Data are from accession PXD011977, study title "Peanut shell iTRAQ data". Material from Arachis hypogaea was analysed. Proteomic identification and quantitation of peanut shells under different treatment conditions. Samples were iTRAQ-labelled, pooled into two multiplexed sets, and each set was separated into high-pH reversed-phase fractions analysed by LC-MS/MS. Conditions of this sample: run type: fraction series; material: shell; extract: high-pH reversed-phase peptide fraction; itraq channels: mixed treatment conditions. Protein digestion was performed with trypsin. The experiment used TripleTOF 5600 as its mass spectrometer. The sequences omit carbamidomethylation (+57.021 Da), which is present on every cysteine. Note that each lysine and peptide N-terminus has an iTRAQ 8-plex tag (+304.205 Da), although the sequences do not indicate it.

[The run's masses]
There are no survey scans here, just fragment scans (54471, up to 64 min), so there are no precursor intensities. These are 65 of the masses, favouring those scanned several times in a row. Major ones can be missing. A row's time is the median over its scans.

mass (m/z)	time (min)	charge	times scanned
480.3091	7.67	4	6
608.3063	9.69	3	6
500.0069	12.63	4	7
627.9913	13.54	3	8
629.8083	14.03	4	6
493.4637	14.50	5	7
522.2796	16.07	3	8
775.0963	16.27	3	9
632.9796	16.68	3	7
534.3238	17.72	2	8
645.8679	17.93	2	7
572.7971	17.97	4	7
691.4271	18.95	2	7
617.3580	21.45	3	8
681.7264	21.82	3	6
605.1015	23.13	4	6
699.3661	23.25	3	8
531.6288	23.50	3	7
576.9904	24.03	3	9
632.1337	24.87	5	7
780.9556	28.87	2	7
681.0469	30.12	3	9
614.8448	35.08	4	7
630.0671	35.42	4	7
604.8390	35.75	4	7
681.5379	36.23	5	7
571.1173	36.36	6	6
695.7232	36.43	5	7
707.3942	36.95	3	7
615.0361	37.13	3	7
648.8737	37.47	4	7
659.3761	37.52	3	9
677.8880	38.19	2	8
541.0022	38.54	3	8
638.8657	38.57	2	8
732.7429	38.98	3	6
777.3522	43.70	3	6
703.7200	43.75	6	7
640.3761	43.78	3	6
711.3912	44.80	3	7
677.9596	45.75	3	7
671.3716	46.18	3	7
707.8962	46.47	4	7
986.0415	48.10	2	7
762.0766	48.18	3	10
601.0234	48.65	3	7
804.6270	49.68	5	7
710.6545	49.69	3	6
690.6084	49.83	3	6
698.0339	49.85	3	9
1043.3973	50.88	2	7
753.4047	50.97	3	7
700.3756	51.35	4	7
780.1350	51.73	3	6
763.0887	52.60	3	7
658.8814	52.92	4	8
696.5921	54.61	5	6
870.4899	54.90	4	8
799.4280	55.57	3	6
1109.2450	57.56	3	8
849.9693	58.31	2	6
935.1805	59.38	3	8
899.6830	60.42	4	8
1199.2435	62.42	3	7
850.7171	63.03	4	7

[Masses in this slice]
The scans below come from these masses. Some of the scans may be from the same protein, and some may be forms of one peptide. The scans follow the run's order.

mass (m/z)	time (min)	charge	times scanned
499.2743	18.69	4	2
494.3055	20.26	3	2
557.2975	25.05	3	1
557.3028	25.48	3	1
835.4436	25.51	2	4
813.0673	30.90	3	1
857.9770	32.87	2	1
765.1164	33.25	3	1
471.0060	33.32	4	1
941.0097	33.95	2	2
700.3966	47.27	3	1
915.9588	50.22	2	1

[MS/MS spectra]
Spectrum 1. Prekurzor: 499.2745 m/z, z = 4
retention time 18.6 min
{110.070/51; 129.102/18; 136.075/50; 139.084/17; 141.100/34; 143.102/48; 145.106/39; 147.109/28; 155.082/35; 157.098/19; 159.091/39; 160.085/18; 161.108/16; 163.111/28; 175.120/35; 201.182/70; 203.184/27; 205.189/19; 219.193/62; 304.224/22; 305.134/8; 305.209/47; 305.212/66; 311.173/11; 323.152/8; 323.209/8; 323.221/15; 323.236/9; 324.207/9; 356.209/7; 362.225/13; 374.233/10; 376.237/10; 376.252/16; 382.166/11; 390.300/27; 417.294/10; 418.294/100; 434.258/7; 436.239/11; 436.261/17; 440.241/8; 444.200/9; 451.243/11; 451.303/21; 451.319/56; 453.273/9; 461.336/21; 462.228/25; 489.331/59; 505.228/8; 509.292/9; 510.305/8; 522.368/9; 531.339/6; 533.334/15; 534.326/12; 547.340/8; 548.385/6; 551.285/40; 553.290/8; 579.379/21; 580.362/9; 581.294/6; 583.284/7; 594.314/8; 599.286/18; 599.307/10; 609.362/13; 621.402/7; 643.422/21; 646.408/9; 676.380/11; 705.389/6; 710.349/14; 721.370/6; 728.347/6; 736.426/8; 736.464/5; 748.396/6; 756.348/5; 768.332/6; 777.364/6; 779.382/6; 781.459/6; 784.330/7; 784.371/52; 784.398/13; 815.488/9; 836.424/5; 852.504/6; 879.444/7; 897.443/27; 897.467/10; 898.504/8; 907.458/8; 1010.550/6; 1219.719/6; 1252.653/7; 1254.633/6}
Ranking:
1. IAPGVGANLLGQHSAER	90%
From: RRM domain-containing protein (Ahy_A09g045031, A0A445BLD0)
What each peak is: H immonium 110.070; y(1)+ 175.120; tag ion 305.212; internal PGVG 311.173; a(1)+ 390.300; b(1)+ 418.294; y(13)+++ 451.243; a(2)+ 461.336; y(4)+ 462.228; b(2)+ 489.331; y(5)+ 599.286; y(7)+ 784.371; y(8)-H2O+ 879.444; y(8)+ 897.443; y(9)+ 1010.550; y(12)+ 1252.653

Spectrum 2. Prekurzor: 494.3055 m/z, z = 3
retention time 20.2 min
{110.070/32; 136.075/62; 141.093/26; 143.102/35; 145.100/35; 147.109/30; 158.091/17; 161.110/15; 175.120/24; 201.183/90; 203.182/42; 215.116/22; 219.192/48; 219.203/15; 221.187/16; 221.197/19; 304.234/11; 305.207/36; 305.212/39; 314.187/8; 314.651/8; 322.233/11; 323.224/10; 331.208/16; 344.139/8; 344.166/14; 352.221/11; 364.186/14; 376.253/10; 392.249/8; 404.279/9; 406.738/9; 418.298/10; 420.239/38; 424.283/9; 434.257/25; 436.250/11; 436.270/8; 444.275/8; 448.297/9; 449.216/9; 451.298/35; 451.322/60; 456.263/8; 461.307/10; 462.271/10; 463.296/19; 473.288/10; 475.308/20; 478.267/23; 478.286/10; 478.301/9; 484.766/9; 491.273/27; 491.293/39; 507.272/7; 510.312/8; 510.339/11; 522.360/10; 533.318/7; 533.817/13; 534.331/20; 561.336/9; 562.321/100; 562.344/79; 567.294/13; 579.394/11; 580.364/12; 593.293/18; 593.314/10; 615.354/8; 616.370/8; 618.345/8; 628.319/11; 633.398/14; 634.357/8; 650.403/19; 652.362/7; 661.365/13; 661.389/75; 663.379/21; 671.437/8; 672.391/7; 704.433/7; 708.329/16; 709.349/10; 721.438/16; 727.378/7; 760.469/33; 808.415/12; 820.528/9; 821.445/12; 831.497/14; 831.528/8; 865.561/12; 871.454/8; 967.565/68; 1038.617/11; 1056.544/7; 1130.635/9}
Ranking:
1. WAVVAAQK	99%
From: Uncharacterized protein (Ahy_A05g021782, A0A445CYB3)
What each peak is: tag ion 305.212; y(1)+ 451.322; a(1)+ 463.296; b(1)+ 491.293; a(2)+ 534.331; b(2)+ 562.321; y(2)-NH3+ 562.344; a(3)+ 633.398; y(3)+ 650.403; b(3)+ 661.389; y(4)-NH3+ 704.433; y(4)+ 721.438; b(4)+ 760.469; y(5)+ 820.528; b(5)+ 831.497

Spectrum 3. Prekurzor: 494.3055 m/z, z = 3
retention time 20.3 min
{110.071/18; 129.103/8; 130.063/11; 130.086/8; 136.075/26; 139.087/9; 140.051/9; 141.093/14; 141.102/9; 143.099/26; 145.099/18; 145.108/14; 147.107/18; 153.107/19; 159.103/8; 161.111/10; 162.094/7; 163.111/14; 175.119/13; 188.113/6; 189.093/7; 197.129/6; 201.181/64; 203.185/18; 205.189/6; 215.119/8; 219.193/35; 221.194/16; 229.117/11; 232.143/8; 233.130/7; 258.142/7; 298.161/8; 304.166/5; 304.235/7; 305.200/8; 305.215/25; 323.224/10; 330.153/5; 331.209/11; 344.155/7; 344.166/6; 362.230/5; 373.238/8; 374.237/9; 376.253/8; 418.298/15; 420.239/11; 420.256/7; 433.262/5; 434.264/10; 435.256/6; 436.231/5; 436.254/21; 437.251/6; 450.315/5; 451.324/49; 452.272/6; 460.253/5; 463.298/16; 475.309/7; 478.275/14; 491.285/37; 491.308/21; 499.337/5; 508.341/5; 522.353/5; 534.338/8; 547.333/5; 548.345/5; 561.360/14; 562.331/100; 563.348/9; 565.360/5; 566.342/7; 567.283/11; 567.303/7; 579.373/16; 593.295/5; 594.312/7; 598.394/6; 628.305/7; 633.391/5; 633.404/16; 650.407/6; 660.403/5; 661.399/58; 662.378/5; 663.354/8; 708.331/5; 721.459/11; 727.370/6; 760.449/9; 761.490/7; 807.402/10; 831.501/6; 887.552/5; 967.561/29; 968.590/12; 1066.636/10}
Same precursor as scan 2 and at about the same time. Shared peaks include that scan's b(1)+, b(2)+, b(3)+, b(5)+, y(1)+ and y(3)+.
Ranking:
1. WAVVAAQK	99%
From: Uncharacterized protein (Ahy_A05g021782, A0A445CYB3)
What each peak is: tag ion 305.215; y(1)+ 451.324; a(1)+ 463.298; b(1)+ 491.285; a(2)+ 534.338; b(2)+ 562.331; y(2)+ 579.373; y(3)-NH3+ 633.391; a(3)+ 633.404; y(3)+ 650.407; b(3)+ 661.399; y(4)+ 721.459; b(5)+ 831.501

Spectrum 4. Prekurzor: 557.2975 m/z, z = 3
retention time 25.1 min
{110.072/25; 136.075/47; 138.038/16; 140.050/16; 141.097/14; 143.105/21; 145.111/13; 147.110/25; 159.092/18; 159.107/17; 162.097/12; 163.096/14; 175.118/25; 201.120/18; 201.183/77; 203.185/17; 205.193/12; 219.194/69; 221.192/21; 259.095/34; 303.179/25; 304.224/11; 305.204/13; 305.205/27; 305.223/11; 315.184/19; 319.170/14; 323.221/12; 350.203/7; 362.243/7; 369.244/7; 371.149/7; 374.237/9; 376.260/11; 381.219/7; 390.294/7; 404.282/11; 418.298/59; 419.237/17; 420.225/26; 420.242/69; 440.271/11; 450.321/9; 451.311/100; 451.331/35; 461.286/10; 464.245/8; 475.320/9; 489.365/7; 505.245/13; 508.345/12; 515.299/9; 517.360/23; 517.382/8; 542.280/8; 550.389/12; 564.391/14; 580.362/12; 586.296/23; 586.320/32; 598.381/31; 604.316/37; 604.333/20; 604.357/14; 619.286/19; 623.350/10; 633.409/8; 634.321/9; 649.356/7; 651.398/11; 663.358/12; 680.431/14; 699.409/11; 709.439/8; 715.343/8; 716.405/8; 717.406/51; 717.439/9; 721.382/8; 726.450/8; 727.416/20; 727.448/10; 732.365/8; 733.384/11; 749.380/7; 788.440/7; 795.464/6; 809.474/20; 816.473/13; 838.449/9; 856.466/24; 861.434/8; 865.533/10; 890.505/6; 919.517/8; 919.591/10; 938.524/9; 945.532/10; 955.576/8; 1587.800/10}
Ranking:
1. LVYEELNSDAGR	99%
From: Uncharacterized protein (Ahy_B03g068339, A0A445A9N8)
What each peak is: Y immonium 136.075; y(1)+ 175.118; y(3)+ 303.179; a(1)+ 390.294; b(1)+ 418.298; a(2)+ 489.365; y(5)+ 505.245; b(2)+ 517.360; y(6)+ 619.286; b(3)+ 680.431; y(7)-NH3+ 715.343; y(7)+ 732.365; b(4)+ 809.474; b(5)+ 938.524

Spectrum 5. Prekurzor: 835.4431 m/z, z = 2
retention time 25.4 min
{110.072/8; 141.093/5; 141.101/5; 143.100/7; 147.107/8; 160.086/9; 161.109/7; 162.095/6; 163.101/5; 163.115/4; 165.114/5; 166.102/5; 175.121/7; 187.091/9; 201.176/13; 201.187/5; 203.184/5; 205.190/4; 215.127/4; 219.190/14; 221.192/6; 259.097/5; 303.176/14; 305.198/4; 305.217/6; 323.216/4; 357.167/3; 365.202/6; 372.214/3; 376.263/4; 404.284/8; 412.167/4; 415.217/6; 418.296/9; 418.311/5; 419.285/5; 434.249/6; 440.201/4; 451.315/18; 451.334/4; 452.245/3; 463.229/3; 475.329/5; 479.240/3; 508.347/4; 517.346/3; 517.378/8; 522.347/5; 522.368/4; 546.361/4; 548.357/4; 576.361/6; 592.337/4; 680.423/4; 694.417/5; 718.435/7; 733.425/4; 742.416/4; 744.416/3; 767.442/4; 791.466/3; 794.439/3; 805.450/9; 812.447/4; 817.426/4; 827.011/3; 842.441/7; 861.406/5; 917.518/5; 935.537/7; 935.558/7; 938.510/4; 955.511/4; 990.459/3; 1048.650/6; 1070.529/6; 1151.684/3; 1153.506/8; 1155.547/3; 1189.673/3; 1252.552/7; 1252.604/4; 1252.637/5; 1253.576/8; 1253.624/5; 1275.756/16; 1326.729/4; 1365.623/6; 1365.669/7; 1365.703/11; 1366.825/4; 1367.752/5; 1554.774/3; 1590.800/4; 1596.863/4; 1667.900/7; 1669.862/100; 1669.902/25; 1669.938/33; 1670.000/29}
Same neutral mass as scan 4, in a different charge state and at about the same time. Recurring here: that scan's b(1)+, b(3)+, b(5)+, y(1)+ and y(3)+.
Ranking:
1. LVYEELNSDAGR	90%
From: Uncharacterized protein (Ahy_B03g068339, A0A445A9N8)
What each peak is: y(1)+ 175.121; y(3)+ 303.176; b(1)+ 418.296; b(3)+ 680.423; b(4)-H2O+ 791.466; y(8)+ 861.406; b(5)+ 938.510; y(9)+ 990.459; y(10)+ 1153.506; p+ 1669.862

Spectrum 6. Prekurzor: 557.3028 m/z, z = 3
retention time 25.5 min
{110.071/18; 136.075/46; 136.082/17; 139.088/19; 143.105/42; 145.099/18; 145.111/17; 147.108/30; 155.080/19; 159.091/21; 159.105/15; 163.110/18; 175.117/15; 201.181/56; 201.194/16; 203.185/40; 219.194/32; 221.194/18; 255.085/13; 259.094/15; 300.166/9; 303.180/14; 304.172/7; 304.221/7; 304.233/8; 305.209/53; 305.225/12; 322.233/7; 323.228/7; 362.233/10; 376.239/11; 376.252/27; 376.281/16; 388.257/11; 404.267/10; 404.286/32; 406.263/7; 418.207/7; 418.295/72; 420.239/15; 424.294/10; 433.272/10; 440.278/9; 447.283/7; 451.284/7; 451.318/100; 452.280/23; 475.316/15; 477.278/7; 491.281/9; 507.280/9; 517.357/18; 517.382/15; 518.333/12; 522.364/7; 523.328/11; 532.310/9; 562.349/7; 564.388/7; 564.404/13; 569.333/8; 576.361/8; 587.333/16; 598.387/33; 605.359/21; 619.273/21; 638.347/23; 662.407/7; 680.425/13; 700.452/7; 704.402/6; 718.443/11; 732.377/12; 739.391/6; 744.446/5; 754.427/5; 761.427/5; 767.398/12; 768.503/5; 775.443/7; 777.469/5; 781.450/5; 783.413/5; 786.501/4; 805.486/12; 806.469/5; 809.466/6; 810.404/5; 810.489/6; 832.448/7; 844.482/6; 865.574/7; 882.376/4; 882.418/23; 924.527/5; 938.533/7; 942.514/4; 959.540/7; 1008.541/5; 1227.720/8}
The same neutral mass as scan 5, in a different charge state and at about the same time. The peaks in common include scan 5's b(1)+, b(3)+, y(1)+ and y(3)+.
Ranking:
1. LVYEELNSDAGR	90%
From: Uncharacterized protein (Ahy_B03g068339, A0A445A9N8)
What each peak is: Y immonium 136.075; y(1)+ 175.117; y(3)+ 303.180; tag ion 305.209; y(4)+ 418.207; b(1)+ 418.295; b(2)+ 517.357; y(6)+ 619.273; b(3)-H2O+ 662.407; b(3)+ 680.425; y(7)+ 732.377; b(4)+ 809.466

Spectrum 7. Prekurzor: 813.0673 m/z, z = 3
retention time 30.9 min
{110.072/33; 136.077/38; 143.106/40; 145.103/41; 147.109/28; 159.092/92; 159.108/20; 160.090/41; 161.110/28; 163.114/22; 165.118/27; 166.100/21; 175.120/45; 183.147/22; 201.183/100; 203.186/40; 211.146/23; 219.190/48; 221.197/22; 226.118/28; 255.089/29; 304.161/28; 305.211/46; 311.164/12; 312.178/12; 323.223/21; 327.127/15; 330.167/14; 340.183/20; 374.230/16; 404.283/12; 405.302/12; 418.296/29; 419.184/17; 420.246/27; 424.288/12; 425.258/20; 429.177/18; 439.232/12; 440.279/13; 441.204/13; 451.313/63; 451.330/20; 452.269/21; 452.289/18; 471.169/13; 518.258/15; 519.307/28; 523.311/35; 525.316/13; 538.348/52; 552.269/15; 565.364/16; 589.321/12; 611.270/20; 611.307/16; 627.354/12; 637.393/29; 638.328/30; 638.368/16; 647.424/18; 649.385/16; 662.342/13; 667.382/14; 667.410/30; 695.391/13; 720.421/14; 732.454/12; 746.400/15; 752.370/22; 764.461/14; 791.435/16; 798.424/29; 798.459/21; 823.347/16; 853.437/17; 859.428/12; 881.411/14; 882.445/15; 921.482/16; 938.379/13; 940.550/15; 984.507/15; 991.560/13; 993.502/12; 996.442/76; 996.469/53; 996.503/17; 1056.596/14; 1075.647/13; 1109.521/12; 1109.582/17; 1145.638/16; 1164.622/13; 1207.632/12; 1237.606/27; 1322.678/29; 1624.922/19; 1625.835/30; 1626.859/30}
Ranking:
1. FADNEDLQSEWMESK	99%
From: Alpha-1,4 glucan phosphorylase (Ahy_A03g010843, A0A445DNP8)
What each peak is: W immonium 159.092; tag ion 305.211; a(1)+ 424.288; y(1)+ 451.313; b(1)+ 452.289; b(2)+ 523.311; y(2)+ 538.348; b(3)+ 638.328; y(3)-H2O+ 649.385; y(3)+ 667.382; b(4)+ 752.370; y(4)+ 798.424; b(5)+ 881.411; y(5)+ 984.507; b(6)+ 996.469; b(7)+ 1109.521; b(8)+ 1237.606

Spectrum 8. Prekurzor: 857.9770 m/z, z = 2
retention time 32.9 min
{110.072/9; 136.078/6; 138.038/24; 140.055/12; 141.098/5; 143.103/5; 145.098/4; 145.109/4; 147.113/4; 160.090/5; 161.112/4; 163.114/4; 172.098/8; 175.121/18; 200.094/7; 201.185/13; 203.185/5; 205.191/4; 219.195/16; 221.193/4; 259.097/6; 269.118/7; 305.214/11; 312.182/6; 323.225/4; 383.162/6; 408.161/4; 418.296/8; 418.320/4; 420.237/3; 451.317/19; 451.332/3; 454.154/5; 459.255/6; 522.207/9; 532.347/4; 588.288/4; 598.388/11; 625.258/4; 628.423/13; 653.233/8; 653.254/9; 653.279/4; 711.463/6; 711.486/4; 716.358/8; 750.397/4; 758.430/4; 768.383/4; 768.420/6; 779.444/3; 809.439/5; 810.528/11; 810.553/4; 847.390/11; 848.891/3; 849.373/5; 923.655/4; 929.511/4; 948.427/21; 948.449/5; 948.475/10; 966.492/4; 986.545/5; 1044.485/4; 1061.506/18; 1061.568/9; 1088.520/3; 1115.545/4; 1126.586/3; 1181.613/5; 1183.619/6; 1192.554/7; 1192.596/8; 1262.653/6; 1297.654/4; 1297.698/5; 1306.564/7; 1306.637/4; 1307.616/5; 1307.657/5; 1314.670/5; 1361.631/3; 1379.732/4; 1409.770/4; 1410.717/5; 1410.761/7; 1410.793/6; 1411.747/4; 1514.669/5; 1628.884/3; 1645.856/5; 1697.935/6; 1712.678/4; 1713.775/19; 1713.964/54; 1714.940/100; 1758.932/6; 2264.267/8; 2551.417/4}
Ranking:
1. LNGYGYDNLILR	90%
From: Eukaryotic translation initiation factor 3 subunit G (Ahy_A03g011034, A0A445DPD6)
What each peak is: Y immonium 136.078; y(1)+ 175.121; tag ion 305.214; b(1)+ 418.296; b(2)+ 532.347; y(5)+ 628.423; b(5)+ 809.439; y(9)+ 1126.586; y(10)+ 1183.619; y(11)+ 1297.654; b(9)+ 1314.670; b(10)-H2O+ 1409.770; b(10)-NH3+ 1410.717

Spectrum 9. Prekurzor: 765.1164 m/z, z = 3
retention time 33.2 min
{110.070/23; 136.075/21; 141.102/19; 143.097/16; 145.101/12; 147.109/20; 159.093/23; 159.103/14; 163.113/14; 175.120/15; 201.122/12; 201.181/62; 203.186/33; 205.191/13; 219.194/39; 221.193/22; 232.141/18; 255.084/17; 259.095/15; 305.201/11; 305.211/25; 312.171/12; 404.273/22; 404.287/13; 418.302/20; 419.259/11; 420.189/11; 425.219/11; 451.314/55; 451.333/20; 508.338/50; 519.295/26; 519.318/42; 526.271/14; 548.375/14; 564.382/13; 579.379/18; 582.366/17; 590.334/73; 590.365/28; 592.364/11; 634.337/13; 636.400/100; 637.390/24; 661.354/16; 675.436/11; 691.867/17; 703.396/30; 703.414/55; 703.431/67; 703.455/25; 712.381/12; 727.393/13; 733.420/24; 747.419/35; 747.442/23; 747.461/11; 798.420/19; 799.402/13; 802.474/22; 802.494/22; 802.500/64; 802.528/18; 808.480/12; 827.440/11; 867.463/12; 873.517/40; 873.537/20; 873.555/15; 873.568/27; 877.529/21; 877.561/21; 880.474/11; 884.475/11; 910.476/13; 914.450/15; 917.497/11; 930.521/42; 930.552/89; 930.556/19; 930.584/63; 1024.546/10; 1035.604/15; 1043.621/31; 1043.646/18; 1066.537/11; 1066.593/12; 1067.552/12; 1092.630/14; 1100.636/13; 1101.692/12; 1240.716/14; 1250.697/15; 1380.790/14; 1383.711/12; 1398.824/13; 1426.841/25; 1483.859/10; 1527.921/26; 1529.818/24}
Ranking:
1. VDALVAGIGTGGTIQGAGK	99%
From: Cysteine synthase (Ahy_B09g096744, A0A444XM16)
What each peak is: tag ion 305.211; b(1)+ 404.287; y(1)+ 451.314; y(2)+ 508.338; b(2)+ 519.318; y(3)+ 579.379; b(3)+ 590.334; y(4)+ 636.400; a(4)+ 675.436; b(4)+ 703.431; y(5)-NH3+ 747.419; b(5)+ 802.500; b(6)+ 873.537; y(6)+ 877.529; b(7)+ 930.556; y(8)+ 1035.604; b(8)+ 1043.646; y(9)+ 1092.630; b(11)-H2O+ 1240.716; y(11)+ 1250.697

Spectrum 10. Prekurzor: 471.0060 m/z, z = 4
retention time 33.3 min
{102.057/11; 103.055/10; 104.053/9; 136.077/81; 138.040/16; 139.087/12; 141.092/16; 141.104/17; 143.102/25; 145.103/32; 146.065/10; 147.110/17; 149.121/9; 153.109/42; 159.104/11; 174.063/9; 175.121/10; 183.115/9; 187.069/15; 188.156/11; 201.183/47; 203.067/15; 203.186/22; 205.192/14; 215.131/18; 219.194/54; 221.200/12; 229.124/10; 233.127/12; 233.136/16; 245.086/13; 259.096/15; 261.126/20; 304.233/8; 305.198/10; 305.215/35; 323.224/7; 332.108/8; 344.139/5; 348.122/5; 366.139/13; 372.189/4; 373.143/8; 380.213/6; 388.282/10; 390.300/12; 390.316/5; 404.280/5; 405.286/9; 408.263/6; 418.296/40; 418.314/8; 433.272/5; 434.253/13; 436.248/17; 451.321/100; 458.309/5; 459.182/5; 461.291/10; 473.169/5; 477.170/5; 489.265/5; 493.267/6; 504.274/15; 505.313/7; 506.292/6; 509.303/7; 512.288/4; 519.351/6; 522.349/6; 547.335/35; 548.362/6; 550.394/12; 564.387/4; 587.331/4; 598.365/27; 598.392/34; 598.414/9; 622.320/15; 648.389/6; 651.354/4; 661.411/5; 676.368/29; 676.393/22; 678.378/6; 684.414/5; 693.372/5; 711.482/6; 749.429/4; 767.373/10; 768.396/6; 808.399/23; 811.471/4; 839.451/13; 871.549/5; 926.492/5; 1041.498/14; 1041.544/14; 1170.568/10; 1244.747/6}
Ranking:
1. IEEYSDEIFK	99%
From: Ferredoxin--NADP reductase, chloroplastic (Ahy_B04g069861, A0A444ZDS3)
What each peak is: E immonium 102.057; Y immonium 136.077; tag ion 305.215; a(1)+ 390.300; b(1)+ 418.296; y(1)+ 451.321; a(2)+ 519.351; b(2)+ 547.335; y(2)+ 598.392; a(3)+ 648.389; b(3)+ 676.393; y(3)+ 711.482; b(4)+ 839.451; b(5)+ 926.492; b(6)+ 1041.498; b(7)+ 1170.568

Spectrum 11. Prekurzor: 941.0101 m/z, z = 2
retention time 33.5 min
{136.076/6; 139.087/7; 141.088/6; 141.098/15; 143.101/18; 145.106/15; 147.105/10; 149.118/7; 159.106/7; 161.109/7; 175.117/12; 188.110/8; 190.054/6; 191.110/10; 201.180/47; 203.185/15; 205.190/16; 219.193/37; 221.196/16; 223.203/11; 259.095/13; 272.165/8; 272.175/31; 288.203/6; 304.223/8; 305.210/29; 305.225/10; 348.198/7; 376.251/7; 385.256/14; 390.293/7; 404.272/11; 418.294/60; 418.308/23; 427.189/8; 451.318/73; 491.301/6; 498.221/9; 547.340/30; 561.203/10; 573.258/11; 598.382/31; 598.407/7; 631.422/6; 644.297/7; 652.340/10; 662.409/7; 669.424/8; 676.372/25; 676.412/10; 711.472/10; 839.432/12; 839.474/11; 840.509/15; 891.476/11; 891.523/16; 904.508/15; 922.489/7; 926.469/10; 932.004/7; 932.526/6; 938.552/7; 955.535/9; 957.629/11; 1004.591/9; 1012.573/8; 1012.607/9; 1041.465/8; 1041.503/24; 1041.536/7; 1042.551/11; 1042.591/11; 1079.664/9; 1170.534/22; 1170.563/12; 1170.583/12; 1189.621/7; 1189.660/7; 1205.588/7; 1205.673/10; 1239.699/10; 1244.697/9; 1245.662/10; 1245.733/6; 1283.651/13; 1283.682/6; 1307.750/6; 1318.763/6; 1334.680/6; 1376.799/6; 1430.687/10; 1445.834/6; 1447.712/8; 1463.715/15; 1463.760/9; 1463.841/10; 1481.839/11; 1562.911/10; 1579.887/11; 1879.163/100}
The same neutral mass as scan 10, in a different charge state and at about the same time. Recurring here: scan 10's b(1)+, b(2)+, b(4)+, b(6)+, y(1)+, y(2)+ and y(3)+.
Ranking:
1. IEEYSDEIFK	99%
From: Ferredoxin--NADP reductase, chloroplastic (Ahy_B04g069861, A0A444ZDS3)
What each peak is: Y immonium 136.076; tag ion 305.210; b(1)+ 418.294; y(1)+ 451.318; b(2)+ 547.340; y(2)+ 598.382; b(3)+ 676.372; y(3)+ 711.472; b(4)+ 839.432; y(4)+ 840.509; b(5)+ 926.469; p-H2O++ 932.004; y(5)+ 955.535; b(6)+ 1041.503; y(6)+ 1042.591; b(7)+ 1170.534; b(8)+ 1283.651; y(8)+ 1334.680; b(9)+ 1430.687; y(9)+ 1463.715

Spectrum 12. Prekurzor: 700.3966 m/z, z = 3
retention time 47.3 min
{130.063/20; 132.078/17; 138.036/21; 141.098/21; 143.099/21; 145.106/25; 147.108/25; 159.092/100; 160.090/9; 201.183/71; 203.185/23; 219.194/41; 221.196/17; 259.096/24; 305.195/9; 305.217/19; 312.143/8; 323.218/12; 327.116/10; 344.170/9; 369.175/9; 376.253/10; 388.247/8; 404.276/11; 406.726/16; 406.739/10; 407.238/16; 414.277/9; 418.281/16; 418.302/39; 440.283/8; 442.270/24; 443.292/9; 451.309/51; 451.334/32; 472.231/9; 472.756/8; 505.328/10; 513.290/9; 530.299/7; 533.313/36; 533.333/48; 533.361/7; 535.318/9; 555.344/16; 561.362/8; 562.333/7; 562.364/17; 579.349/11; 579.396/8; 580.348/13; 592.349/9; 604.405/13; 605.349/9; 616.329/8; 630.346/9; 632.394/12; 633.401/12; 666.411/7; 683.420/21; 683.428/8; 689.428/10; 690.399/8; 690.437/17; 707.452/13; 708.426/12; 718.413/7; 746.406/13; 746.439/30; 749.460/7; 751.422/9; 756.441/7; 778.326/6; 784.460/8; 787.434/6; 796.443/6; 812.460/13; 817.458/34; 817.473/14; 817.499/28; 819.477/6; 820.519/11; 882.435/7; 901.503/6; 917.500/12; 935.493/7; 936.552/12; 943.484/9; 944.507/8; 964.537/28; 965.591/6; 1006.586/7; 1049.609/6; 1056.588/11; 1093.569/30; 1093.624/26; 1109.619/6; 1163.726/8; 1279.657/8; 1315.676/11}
Ranking:
1. LDVNAFEWLQQK	99%
From: Uncharacterized protein (DS421_19g654300, A0A6B9VBI6)
What each peak is: W immonium 159.092; b(1)+ 418.302; a(2)+ 505.328; b(2)+ 533.333; a(3)+ 604.405; b(3)+ 632.394; y(3)-H2O+ 689.428; y(3)-NH3+ 690.399; b(4)+ 746.439; b(5)+ 817.473; y(4)+ 820.519; a(6)+ 936.552; b(6)+ 964.537; y(5)+ 1006.586; b(7)+ 1093.569; b(8)+ 1279.657

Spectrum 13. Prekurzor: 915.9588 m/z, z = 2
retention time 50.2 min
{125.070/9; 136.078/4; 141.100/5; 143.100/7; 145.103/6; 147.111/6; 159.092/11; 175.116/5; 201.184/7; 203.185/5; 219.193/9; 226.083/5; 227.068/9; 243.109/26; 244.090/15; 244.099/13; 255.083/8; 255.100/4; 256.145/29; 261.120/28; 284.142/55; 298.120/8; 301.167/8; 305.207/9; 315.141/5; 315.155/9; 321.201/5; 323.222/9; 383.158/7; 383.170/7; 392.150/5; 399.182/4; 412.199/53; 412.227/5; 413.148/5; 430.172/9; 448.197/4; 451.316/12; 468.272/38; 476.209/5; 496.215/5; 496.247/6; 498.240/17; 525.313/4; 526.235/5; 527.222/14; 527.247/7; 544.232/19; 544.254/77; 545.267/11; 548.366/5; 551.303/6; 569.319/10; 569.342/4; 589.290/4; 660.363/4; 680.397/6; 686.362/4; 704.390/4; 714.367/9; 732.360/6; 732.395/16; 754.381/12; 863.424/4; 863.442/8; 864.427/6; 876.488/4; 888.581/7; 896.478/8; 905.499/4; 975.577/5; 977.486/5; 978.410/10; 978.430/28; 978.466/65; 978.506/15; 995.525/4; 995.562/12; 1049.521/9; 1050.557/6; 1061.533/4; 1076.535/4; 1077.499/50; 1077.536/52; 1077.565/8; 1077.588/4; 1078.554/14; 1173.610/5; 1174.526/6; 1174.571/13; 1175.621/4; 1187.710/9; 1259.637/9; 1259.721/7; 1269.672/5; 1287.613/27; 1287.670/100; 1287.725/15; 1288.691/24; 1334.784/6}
Ranking:
1. YTYMDVPIPWQN	99%
From: Tyrosinase copper-binding domain-containing protein (Ahy_B03g063277, A0A444ZWV1)
What each peak is: Y immonium 136.078; W immonium 159.092; y(2)-H2O+ 243.109; y(2)-NH3+ 244.090; y(2)+ 261.120; internal PWQ 412.199; y(3)-NH3+ 430.172; b(1)+ 468.272; y(4)-NH3+ 527.222; y(4)+ 544.254; b(2)-H2O+ 551.303; b(2)+ 569.319; a(3)+ 704.390; b(3)-H2O+ 714.367; b(3)+ 732.395; y(6)+ 754.381; b(4)+ 863.424; b(5)+ 978.466; b(6)+ 1077.536; b(7)+ 1174.571; b(8)-H2O+ 1269.672; b(8)+ 1287.670

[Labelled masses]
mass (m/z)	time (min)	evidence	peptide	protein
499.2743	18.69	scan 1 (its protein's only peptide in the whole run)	IAPGVGANLLGQHSAER	RRM domain-containing protein (A0A445BLD0) (rests on one peptide)
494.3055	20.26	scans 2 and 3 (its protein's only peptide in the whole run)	WAVVAAQK	Uncharacterized protein (A0A445CYB3) (rests on one peptide)
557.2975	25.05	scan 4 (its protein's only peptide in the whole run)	LVYEELNSDAGR	Uncharacterized protein (A0A445A9N8) (rests on one peptide)
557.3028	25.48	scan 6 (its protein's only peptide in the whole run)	LVYEELNSDAGR	Uncharacterized protein (A0A445A9N8) (rests on one peptide)
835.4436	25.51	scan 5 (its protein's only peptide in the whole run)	LVYEELNSDAGR	Uncharacterized protein (A0A445A9N8) (rests on one peptide)
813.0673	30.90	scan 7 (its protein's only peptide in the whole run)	FADNEDLQSEWMESK	Alpha-1,4 glucan phosphorylase (A0A445DNP8) (rests on one peptide)
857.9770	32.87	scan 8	LNGYGYDNLILR	Eukaryotic translation initiation factor 3 subunit G (A0A445DPD6)
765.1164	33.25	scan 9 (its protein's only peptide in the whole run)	VDALVAGIGTGGTIQGAGK	Cysteine synthase (A0A444XM16) (rests on one peptide)
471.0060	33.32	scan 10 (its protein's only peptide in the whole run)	IEEYSDEIFK	Ferredoxin--NADP reductase, chloroplastic (A0A444ZDS3) (rests on one peptide)
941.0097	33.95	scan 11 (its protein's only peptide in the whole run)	IEEYSDEIFK	Ferredoxin--NADP reductase, chloroplastic (A0A444ZDS3) (rests on one peptide)
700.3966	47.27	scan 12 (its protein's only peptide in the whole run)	LDVNAFEWLQQK	Uncharacterized protein (A0A6B9VBI6) (rests on one peptide)
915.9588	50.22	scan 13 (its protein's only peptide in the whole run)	YTYMDVPIPWQN	Tyrosinase copper-binding domain-containing protein (A0A444ZWV1) (rests on one peptide)